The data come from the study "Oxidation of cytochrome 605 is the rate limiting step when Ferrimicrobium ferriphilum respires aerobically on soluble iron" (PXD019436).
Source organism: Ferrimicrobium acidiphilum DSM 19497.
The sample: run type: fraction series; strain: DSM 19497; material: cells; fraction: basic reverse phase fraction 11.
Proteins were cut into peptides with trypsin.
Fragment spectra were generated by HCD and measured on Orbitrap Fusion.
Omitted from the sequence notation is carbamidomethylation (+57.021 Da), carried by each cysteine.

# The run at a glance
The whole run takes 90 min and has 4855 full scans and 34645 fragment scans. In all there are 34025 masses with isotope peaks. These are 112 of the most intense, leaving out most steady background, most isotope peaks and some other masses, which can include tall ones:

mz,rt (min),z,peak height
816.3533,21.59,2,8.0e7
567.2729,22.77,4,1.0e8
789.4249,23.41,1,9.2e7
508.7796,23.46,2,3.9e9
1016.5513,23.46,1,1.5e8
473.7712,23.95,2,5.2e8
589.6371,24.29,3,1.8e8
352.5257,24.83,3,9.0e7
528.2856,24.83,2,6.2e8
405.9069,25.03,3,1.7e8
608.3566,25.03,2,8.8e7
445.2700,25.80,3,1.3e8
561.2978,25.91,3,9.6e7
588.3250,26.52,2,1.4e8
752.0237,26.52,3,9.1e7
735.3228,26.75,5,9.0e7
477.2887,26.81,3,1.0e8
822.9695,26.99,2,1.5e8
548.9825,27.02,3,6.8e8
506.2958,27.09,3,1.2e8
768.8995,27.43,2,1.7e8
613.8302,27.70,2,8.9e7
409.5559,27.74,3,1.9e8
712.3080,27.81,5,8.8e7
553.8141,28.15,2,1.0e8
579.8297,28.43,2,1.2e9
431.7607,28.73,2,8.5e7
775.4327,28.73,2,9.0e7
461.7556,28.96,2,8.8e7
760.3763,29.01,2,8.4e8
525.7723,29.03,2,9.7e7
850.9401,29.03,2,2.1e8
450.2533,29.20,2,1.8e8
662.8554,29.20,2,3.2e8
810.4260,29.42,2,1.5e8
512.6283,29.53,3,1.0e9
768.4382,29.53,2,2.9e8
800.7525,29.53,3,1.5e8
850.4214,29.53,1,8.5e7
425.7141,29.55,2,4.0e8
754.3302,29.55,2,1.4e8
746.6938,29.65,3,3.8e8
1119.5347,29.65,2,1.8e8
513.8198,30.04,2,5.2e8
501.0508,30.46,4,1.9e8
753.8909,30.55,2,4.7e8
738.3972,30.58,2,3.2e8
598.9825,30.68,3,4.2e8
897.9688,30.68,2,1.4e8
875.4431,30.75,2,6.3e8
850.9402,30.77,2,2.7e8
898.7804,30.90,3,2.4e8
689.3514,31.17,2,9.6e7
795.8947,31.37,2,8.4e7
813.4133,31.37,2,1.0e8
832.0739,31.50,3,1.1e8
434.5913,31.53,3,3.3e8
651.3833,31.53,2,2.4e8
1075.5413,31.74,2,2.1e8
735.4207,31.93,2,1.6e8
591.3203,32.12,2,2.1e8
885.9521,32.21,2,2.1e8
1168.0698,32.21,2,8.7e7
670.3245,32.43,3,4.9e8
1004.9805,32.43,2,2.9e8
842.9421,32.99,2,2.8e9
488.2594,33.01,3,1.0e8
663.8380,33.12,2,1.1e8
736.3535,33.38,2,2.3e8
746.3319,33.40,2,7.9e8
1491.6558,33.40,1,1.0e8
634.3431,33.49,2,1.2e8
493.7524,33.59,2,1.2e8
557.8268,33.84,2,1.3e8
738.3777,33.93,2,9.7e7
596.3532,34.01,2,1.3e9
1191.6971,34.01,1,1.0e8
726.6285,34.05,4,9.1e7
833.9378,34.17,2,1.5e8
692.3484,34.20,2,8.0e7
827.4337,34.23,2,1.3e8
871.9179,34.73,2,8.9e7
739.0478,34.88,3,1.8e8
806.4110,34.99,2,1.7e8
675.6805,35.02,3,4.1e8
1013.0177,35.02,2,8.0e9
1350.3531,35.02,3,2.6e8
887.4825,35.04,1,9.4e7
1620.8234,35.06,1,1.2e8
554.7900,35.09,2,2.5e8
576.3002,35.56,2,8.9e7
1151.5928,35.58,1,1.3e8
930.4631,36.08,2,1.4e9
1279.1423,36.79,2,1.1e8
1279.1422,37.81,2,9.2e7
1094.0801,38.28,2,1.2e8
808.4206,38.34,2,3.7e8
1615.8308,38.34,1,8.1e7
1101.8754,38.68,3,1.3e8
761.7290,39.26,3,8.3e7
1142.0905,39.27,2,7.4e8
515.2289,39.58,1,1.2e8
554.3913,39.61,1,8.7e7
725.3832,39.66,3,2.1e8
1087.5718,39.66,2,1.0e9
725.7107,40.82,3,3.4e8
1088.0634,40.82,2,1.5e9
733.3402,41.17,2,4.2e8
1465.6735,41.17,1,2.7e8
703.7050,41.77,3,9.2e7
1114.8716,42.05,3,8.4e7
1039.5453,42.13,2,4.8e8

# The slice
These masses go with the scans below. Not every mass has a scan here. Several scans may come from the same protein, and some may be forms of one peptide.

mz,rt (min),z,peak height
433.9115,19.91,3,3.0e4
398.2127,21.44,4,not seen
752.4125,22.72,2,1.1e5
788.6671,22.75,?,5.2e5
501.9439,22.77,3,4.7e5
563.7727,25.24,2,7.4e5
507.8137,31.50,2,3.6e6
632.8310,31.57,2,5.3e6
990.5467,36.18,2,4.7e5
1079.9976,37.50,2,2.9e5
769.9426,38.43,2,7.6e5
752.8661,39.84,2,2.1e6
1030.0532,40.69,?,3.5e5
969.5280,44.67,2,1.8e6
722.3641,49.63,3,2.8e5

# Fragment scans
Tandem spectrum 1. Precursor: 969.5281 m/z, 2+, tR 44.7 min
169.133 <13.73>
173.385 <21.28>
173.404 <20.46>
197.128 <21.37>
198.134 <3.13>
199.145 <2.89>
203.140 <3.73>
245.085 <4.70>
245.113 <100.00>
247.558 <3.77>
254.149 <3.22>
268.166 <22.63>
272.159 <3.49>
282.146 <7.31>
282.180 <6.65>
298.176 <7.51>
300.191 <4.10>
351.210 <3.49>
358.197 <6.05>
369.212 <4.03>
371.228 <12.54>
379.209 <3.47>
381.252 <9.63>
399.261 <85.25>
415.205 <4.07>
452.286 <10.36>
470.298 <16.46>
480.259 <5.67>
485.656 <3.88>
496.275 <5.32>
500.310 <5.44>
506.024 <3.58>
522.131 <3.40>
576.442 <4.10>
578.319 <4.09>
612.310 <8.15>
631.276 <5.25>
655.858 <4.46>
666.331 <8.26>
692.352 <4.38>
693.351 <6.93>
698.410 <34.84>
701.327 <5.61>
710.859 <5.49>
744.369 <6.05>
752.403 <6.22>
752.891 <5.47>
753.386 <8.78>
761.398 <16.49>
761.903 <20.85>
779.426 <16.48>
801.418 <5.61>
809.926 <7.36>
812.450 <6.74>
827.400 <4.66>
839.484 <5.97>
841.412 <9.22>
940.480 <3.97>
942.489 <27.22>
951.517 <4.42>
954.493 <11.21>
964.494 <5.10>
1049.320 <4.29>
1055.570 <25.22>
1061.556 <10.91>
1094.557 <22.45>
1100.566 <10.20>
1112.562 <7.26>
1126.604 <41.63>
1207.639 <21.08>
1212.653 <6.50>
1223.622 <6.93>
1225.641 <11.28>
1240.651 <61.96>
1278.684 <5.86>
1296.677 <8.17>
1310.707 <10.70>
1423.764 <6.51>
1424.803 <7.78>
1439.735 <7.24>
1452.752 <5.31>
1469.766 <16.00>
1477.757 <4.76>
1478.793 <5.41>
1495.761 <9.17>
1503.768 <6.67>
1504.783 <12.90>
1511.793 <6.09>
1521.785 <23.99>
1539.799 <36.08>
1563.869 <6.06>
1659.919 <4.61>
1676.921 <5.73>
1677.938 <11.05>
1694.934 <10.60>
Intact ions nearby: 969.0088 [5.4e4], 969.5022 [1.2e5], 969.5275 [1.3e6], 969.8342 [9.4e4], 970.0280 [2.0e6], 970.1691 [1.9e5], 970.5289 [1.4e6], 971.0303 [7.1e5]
What each peak is:
ion	m/z
y2	203.140
y4	399.261
y5	500.310
y7	698.410
y8	812.450
b4	379.209
b5	480.259
b6	666.331
b7	779.426
b8	942.489
b9	1055.570
b10	1126.604
b11	1240.651
b14	1539.799
y4-H2O	381.252
b11-NH3	1223.622
b11-NH3++	612.310
b14-H2O	1521.785
b15-H2O++	809.926
a11	1212.653
GLT-H2O internal	254.149
PVA internal	268.166
GLT internal	272.159
TPV internal	298.176
TPVA internal	369.212
PTTPV internal	496.275
Possible sequences:
#1 AHGLTWLYLANPTTPVAL 99%
Protein: Transport permease protein (tagG, A0A0D8FUZ5)

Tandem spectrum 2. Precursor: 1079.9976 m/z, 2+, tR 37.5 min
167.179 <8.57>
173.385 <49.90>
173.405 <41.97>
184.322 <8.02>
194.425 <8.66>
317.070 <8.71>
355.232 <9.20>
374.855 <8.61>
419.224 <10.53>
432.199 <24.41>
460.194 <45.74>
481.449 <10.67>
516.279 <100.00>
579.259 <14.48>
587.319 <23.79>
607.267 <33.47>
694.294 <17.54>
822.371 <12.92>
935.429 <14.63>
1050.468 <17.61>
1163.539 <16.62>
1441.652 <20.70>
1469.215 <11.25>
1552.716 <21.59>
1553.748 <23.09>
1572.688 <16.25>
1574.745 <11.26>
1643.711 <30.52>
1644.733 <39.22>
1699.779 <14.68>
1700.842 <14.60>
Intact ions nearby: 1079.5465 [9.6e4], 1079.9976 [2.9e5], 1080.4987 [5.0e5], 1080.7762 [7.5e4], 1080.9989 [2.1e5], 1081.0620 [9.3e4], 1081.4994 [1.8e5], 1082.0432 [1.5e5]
What each peak is:
ion	m/z
y4	419.224
y5	516.279
y6	587.319
y15	1552.716
y16	1699.779
b5	460.194
b6	607.267
b7	694.294
b10	935.429
b11	1050.468
b12	1163.539
b14	1441.652
b15	1572.688
b16	1643.711
b16++	822.371
a5	432.199
Possible sequences:
#1 AN(-17.03)GPHFSAGLDLYDMAPGSQK 70%
Protein: Putative enoyl-CoA hydratase echA8 (echA81, A0A0D8FXZ9), if the peptide is right

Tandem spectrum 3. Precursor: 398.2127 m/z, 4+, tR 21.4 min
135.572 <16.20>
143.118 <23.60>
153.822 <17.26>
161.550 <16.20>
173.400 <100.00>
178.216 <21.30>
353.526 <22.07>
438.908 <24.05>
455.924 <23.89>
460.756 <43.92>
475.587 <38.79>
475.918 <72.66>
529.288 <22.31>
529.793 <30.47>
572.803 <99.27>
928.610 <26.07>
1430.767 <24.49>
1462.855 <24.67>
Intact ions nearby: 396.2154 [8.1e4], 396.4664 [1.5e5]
What each peak is:
ion	m/z
y7++	460.756
y8++	529.288
y9++	572.803
y11+++	438.908
Possible sequences:
#1 FQGISHNYQALRR 90%
Protein: Uncharacterized protein (FEAC_06070, A0A0D8FWZ2)

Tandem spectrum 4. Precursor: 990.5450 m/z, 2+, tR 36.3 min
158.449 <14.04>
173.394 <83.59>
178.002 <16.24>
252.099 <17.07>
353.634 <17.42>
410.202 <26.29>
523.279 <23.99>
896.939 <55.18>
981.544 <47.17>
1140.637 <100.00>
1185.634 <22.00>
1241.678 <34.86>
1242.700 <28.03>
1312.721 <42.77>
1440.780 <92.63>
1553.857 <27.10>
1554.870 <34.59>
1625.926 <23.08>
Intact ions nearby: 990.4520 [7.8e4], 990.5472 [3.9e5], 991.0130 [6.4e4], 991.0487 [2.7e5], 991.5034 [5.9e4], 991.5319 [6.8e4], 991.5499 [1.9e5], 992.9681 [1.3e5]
What each peak is:
ion	m/z
y11	1140.637
y12	1241.678
y13	1312.721
y15	1440.780
y16	1553.857
b4-NH3	410.202
p-H2O++	981.544
y16 13C	1554.870
Possible sequences:
#1 QQVALGAATPDQLAAVVATR 90%
Protein: D-threo-3-hydroxyaspartate dehydratase (dthadh, A0A0D8FR25)

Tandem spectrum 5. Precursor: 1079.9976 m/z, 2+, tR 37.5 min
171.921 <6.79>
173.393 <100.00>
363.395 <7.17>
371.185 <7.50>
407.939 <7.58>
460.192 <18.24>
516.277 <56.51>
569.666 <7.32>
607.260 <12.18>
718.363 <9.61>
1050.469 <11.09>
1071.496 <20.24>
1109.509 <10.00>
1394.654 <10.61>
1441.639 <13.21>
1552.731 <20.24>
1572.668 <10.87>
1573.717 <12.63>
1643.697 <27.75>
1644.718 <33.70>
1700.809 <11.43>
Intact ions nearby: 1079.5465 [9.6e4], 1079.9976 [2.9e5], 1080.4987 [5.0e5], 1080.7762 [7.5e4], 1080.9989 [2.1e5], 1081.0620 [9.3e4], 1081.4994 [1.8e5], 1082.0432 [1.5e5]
What each peak is:
ion	m/z
y5	516.277
y7	718.363
y10	1109.509
y13	1394.654
y15	1552.731
b5	460.192
b6	607.260
b11	1050.469
b14	1441.639
b15	1572.668
b16	1643.697
p-NH3++	1071.496
Possible sequences:
#1 AN(-17.03)GPHFSAGLDLYDMAPGSQK 35%
Protein: Putative enoyl-CoA hydratase echA8 (echA81, A0A0D8FXZ9), if the peptide is right

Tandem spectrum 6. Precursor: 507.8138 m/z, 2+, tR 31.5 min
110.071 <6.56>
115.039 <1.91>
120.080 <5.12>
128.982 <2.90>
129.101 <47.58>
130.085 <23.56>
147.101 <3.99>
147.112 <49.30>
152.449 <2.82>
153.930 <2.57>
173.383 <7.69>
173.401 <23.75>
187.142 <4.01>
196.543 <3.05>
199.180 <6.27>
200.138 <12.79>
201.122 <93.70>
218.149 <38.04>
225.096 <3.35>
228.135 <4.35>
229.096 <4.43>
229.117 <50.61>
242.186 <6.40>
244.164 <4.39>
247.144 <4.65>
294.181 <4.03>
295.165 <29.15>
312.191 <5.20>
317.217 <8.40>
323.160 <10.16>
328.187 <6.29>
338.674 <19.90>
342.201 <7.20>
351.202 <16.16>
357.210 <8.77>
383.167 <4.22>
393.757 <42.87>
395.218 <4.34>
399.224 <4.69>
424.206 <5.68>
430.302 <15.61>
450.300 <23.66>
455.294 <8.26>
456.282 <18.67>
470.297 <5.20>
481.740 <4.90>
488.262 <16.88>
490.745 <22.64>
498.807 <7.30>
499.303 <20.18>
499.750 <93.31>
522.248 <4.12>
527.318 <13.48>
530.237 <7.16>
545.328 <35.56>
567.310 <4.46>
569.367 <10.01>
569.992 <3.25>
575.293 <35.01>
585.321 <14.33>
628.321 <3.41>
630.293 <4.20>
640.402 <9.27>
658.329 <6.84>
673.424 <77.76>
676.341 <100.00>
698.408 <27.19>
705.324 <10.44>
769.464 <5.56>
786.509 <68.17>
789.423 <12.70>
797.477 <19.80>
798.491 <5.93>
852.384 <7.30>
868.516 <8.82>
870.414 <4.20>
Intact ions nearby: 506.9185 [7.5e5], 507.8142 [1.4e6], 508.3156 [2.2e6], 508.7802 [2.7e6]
What each peak is:
ion	m/z
y1	147.112
y2	218.149
y3	317.217
y4	430.302
y5	545.328
y6	673.424
y7	786.509
y7++	393.757
y8++	450.300
b2	229.117
b3	342.201
b4	470.297
b5	585.321
b6	698.408
b7	797.477
b8	868.516
y1-H2O	129.101
y1-NH3	130.085
y2-H2O	200.138
y5-H2O	527.318
b5-H2O	567.310
a2	201.122
p-H2O++	498.807
p-NH3++	499.303
LK internal	242.186
DLV internal	328.187
LKD internal	357.210
DLVA internal	399.224
KDLV internal	456.282
Possible sequences:
#1 DLLKDLVAK 99%
Protein: Transport permease protein (tagG, A0A0D8FUZ5)
Likely co-fragmented peptide: NLLTSHGFK/2 at m/z 508.78, with b2 228.135, y2 294.181, y3 351.202, y4 488.262, y5 575.293, y6 676.341, y7 789.423

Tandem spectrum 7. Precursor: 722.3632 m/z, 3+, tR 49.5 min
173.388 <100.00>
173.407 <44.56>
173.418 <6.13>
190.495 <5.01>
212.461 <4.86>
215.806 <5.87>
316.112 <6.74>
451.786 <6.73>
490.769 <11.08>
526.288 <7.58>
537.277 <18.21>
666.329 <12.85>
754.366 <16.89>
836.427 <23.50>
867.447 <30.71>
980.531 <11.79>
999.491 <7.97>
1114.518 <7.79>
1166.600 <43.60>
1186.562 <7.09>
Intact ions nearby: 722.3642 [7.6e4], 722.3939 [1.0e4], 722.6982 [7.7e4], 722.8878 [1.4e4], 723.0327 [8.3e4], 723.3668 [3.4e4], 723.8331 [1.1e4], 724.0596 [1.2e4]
What each peak is:
ion	m/z
y4	537.277
y7	836.427
y8	999.491
y9	1114.518
b7	754.366
b8	867.447
b9	980.531
b11	1166.600
DAE internal	316.112
Possible sequences:
#1 LPVDAEQ(+0.98)ILADYLGEYAQR 80%
Protein: Adenylosuccinate synthetase (purA, A0A0D8FY96), if the peptide is right

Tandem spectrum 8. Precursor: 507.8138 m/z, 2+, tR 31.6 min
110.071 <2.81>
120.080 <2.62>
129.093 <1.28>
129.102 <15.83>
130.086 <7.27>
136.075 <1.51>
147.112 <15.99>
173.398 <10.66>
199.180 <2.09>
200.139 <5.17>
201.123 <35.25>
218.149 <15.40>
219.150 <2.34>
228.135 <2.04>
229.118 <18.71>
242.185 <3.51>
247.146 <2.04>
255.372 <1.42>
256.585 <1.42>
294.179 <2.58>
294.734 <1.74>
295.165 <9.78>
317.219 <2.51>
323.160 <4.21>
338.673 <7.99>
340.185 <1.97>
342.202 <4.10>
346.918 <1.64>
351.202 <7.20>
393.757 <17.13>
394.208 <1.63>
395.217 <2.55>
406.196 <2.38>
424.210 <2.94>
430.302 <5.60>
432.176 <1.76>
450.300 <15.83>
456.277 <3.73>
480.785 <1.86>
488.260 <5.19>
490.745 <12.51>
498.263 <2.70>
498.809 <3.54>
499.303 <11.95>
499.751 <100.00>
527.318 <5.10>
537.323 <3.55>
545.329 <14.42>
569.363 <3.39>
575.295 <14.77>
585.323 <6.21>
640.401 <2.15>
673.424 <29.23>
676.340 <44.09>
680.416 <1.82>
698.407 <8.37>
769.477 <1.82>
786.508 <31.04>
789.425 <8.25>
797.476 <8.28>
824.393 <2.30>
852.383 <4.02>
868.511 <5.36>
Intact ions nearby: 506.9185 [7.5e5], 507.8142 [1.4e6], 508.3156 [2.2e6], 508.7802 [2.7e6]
Same precursor as scan 6 and at about the same time. The peaks in common include that scan's y2, y3, y4, y5, y6, y7, y7++ and y8++.
What each peak is:
ion	m/z
y1	147.112
y2	218.149
y3	317.219
y4	430.302
y5	545.329
y6	673.424
y7	786.508
y7++	393.757
y8++	450.300
b2	229.118
b3	342.202
b5	585.323
b6	698.407
b7	797.476
b8	868.511
y1-H2O	129.102
y1-NH3	130.086
y2-H2O	200.139
y5-H2O	527.318
y7-NH3	769.477
a2	201.123
p-H2O++	498.809
p-NH3++	499.303
LK internal	242.185
KDLV internal	456.277
Possible sequences:
#1 DLLKDLVAK 99%
Protein: Transport permease protein (tagG, A0A0D8FUZ5)
Likely co-fragmented peptide: NLLTSHGFK/2 at m/z 508.78, with b2 228.135, y2 294.179, y3 351.202, y4 488.260, y5 575.295, y6 676.340, y7 789.425

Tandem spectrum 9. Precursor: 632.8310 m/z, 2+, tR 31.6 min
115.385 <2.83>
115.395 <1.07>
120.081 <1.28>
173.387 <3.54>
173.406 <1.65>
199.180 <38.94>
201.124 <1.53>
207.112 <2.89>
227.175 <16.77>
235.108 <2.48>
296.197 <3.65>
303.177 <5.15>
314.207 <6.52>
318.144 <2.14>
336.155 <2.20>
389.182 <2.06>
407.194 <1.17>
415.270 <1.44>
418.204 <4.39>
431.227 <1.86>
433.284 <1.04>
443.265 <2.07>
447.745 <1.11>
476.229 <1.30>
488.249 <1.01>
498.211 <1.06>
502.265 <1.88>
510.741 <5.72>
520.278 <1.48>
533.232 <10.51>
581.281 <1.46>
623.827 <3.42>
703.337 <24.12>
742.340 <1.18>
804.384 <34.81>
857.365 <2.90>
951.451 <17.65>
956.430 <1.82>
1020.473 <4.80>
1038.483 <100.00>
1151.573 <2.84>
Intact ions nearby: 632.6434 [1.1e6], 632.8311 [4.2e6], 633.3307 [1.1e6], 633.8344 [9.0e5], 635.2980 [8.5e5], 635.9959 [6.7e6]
What each peak is:
ion	m/z
y3	303.177
y4	418.204
y5	533.232
y7	703.337
y8	804.384
y9	951.451
y9++	476.229
y10	1038.483
y11	1151.573
b2	227.175
b3	314.207
y10-H2O	1020.473
y10-H2O++	510.741
b3-H2O	296.197
b4-H2O	443.265
a2	199.180
p-H2O++	623.827
IS internal	201.124
SF-CO internal	207.112
SF internal	235.108
SFT-H2O internal	318.144
SFT internal	336.155
SFTA internal	407.194
Imm-F	120.081
Possible sequences:
#1 LISFTAVDDAGR 99%
Protein: Carbon monoxide dehydrogenase large chain (cutL3, A0A0D8FVU5)

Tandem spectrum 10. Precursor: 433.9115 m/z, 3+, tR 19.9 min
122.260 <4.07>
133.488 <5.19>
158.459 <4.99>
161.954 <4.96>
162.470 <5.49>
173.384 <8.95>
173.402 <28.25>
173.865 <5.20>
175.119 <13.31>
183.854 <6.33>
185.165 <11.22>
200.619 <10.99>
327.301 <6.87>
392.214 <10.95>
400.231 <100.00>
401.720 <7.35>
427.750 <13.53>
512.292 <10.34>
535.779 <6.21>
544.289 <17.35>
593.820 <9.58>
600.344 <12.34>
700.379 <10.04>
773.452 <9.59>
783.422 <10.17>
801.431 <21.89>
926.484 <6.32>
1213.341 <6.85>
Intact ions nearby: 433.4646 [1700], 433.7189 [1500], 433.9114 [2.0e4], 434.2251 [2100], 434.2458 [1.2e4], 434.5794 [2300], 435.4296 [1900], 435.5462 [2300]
What each peak is:
ion	m/z
y1	175.119
y3	400.231
y3++	200.619
y5	600.344
y9++	544.289
y10++	593.820
b6	700.379
b7	801.431
y9-NH3++	535.779
b7-H2O	783.422
b7-H2O++	392.214
a2	185.165
Possible sequences:
#1 LVRPSM(+15.99)TVPQR 85%
#2 LVRP(+15.99)SMTVPQR 10%
Protein: Transport permease protein (tagG, A0A0D8FUZ5)

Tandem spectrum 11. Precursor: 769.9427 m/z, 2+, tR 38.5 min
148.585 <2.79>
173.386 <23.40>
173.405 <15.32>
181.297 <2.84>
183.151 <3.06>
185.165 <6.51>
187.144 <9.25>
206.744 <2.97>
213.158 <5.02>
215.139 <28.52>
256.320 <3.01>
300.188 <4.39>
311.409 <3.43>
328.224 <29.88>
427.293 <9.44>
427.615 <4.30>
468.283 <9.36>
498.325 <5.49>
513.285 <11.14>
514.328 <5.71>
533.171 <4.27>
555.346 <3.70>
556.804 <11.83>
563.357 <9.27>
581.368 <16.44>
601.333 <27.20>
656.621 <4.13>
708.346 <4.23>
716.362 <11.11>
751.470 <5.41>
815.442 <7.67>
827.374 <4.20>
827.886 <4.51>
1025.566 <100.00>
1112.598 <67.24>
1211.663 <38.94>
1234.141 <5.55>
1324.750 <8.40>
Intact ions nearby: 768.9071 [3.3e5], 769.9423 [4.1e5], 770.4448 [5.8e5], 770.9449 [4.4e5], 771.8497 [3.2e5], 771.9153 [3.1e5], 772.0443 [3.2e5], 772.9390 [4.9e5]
What each peak is:
ion	m/z
y5	601.333
y6	716.362
y9	1025.566
y9++	513.285
y10	1112.598
y10++	556.804
y11	1211.663
y12	1324.750
b2	215.139
b3	328.224
b4	427.293
b5	514.328
a2	187.144
IV-CO internal	185.165
IV internal	213.158
Possible sequences:
#1 TLIVSPLVDPSELR 90%
Protein: Uncharacterized protein (FEAC_15160, A0A0D8FUX1)

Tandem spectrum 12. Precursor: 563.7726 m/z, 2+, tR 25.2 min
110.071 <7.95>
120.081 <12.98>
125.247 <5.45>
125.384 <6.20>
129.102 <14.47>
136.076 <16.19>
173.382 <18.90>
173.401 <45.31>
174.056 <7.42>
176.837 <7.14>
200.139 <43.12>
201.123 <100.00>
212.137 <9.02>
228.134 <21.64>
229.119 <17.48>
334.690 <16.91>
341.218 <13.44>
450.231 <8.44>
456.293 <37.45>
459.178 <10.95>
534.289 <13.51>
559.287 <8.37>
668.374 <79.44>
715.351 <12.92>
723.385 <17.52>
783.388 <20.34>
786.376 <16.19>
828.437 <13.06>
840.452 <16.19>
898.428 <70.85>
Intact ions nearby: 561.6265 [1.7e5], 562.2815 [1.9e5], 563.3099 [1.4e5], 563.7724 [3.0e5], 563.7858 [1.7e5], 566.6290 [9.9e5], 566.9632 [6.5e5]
What each peak is:
ion	m/z
y4	456.293
y6	668.374
y6++	334.690
y8	898.428
b2	229.119
b4	459.178
a2	201.123
Possible sequences:
#1 DIDDPDAPIR 90%
Protein: Homoserine dehydrogenase (hom, A0A0D8FWB7)

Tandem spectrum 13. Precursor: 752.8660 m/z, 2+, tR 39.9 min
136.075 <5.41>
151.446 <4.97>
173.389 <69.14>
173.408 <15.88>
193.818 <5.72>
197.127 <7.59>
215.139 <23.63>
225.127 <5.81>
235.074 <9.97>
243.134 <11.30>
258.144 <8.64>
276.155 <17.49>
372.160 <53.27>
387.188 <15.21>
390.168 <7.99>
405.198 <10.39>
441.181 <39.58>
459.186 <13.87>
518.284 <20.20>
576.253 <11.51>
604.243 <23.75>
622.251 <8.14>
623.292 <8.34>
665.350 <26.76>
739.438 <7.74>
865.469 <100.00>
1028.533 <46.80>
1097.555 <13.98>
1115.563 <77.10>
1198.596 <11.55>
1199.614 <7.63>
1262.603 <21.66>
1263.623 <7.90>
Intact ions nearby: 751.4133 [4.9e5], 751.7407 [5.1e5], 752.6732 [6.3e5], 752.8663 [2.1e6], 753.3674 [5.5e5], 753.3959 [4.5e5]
What each peak is:
ion	m/z
y2	276.155
y3	405.198
y4	518.284
y5	665.350
y7	865.469
y8	1028.533
y9	1115.563
y10	1262.603
b2	243.134
b3	390.168
y2-H2O	258.144
y3-H2O	387.188
y9-H2O	1097.555
y10-CH4SO	1198.596
y10-NH3++	623.292
b2-H2O	225.127
b3-H2O	372.160
b4-H2O	459.186
b5-H2O	622.251
a2	215.139
M(+15.99)S internal	235.074
Imm-Y	136.075
Possible sequences:
#1 ELM(+15.99)SYLSFLEEK 99%
Protein: Adenylosuccinate synthetase (purA, A0A0D8FY96)

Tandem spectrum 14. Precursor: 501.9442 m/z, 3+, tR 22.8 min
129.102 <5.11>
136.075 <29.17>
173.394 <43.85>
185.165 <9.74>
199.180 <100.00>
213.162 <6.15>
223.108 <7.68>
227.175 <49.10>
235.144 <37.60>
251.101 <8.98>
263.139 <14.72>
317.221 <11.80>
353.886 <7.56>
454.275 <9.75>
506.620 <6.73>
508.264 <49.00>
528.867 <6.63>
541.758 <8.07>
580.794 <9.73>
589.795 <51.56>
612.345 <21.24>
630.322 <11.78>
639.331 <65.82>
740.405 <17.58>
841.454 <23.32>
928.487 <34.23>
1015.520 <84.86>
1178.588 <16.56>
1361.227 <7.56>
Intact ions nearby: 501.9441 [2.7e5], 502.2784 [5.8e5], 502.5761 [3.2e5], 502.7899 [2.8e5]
What each peak is:
ion	m/z
y3	317.221
y4	454.275
y6	612.345
y7	740.405
y8	841.454
y9	928.487
y10	1015.520
y10++	508.264
y11	1178.588
y11++	589.795
y12++	639.331
b2	227.175
y1-H2O	129.102
y11-H2O++	580.794
y12-H2O++	630.322
a2	199.180
IV-CO internal	185.165
IV internal	213.162
YS-CO internal	223.108
VY-CO internal	235.144
YS internal	251.101
VY internal	263.139
Imm-Y	136.075
Possible sequences:
#1 LIVYSSTQSAHGLK 99%
Protein: Carbon monoxide dehydrogenase large chain (cutL3, A0A0D8FVU5)

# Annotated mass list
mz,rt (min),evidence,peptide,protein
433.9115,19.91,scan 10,LVRPSM(+15.99)TVPQR (site uncertain),tagG
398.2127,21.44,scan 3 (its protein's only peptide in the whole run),FQGISHNYQALRR,Uncharacterized protein (A0A0D8FWZ2) (rests on one peptide)
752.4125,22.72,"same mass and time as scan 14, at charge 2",LIVYSSTQSAHGLK,cutL3
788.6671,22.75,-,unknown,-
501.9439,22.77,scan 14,LIVYSSTQSAHGLK,cutL3
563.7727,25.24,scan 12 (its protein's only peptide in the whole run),DIDDPDAPIR,hom (rests on one peptide)
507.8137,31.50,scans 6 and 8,DLLKDLVAK,tagG
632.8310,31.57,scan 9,LISFTAVDDAGR,cutL3
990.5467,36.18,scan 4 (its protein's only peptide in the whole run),QQVALGAATPDQLAAVVATR,dthadh (rests on one peptide)
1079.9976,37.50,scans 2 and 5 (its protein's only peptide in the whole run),AN(-17.03)GPHFSAGLDLYDMAPGSQK (uncertain),"echA81, if the peptide is right (rests on one peptide)"
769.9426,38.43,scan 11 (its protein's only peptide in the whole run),TLIVSPLVDPSELR,Uncharacterized protein (A0A0D8FUX1) (rests on one peptide)
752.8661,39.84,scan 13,ELM(+15.99)SYLSFLEEK,purA
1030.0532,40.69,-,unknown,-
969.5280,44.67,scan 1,AHGLTWLYLANPTTPVAL,tagG
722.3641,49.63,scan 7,LPVDAEQ(+0.98)ILADYLGEYAQR (uncertain),"purA, if the peptide is right"

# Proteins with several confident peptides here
- Scans 1, 6, 8 and 10: 3 peptides of Transport permease protein (tagG, A0A0D8FUZ5). These scans cover residues 25-35, 44-52 and 232-249 of its 313 residues.
- Scans 9 and 14: 2 peptides of Carbon monoxide dehydrogenase large chain (cutL3, A0A0D8FVU5). These scans cover residues 199-212 and 620-631 of its 749 residues.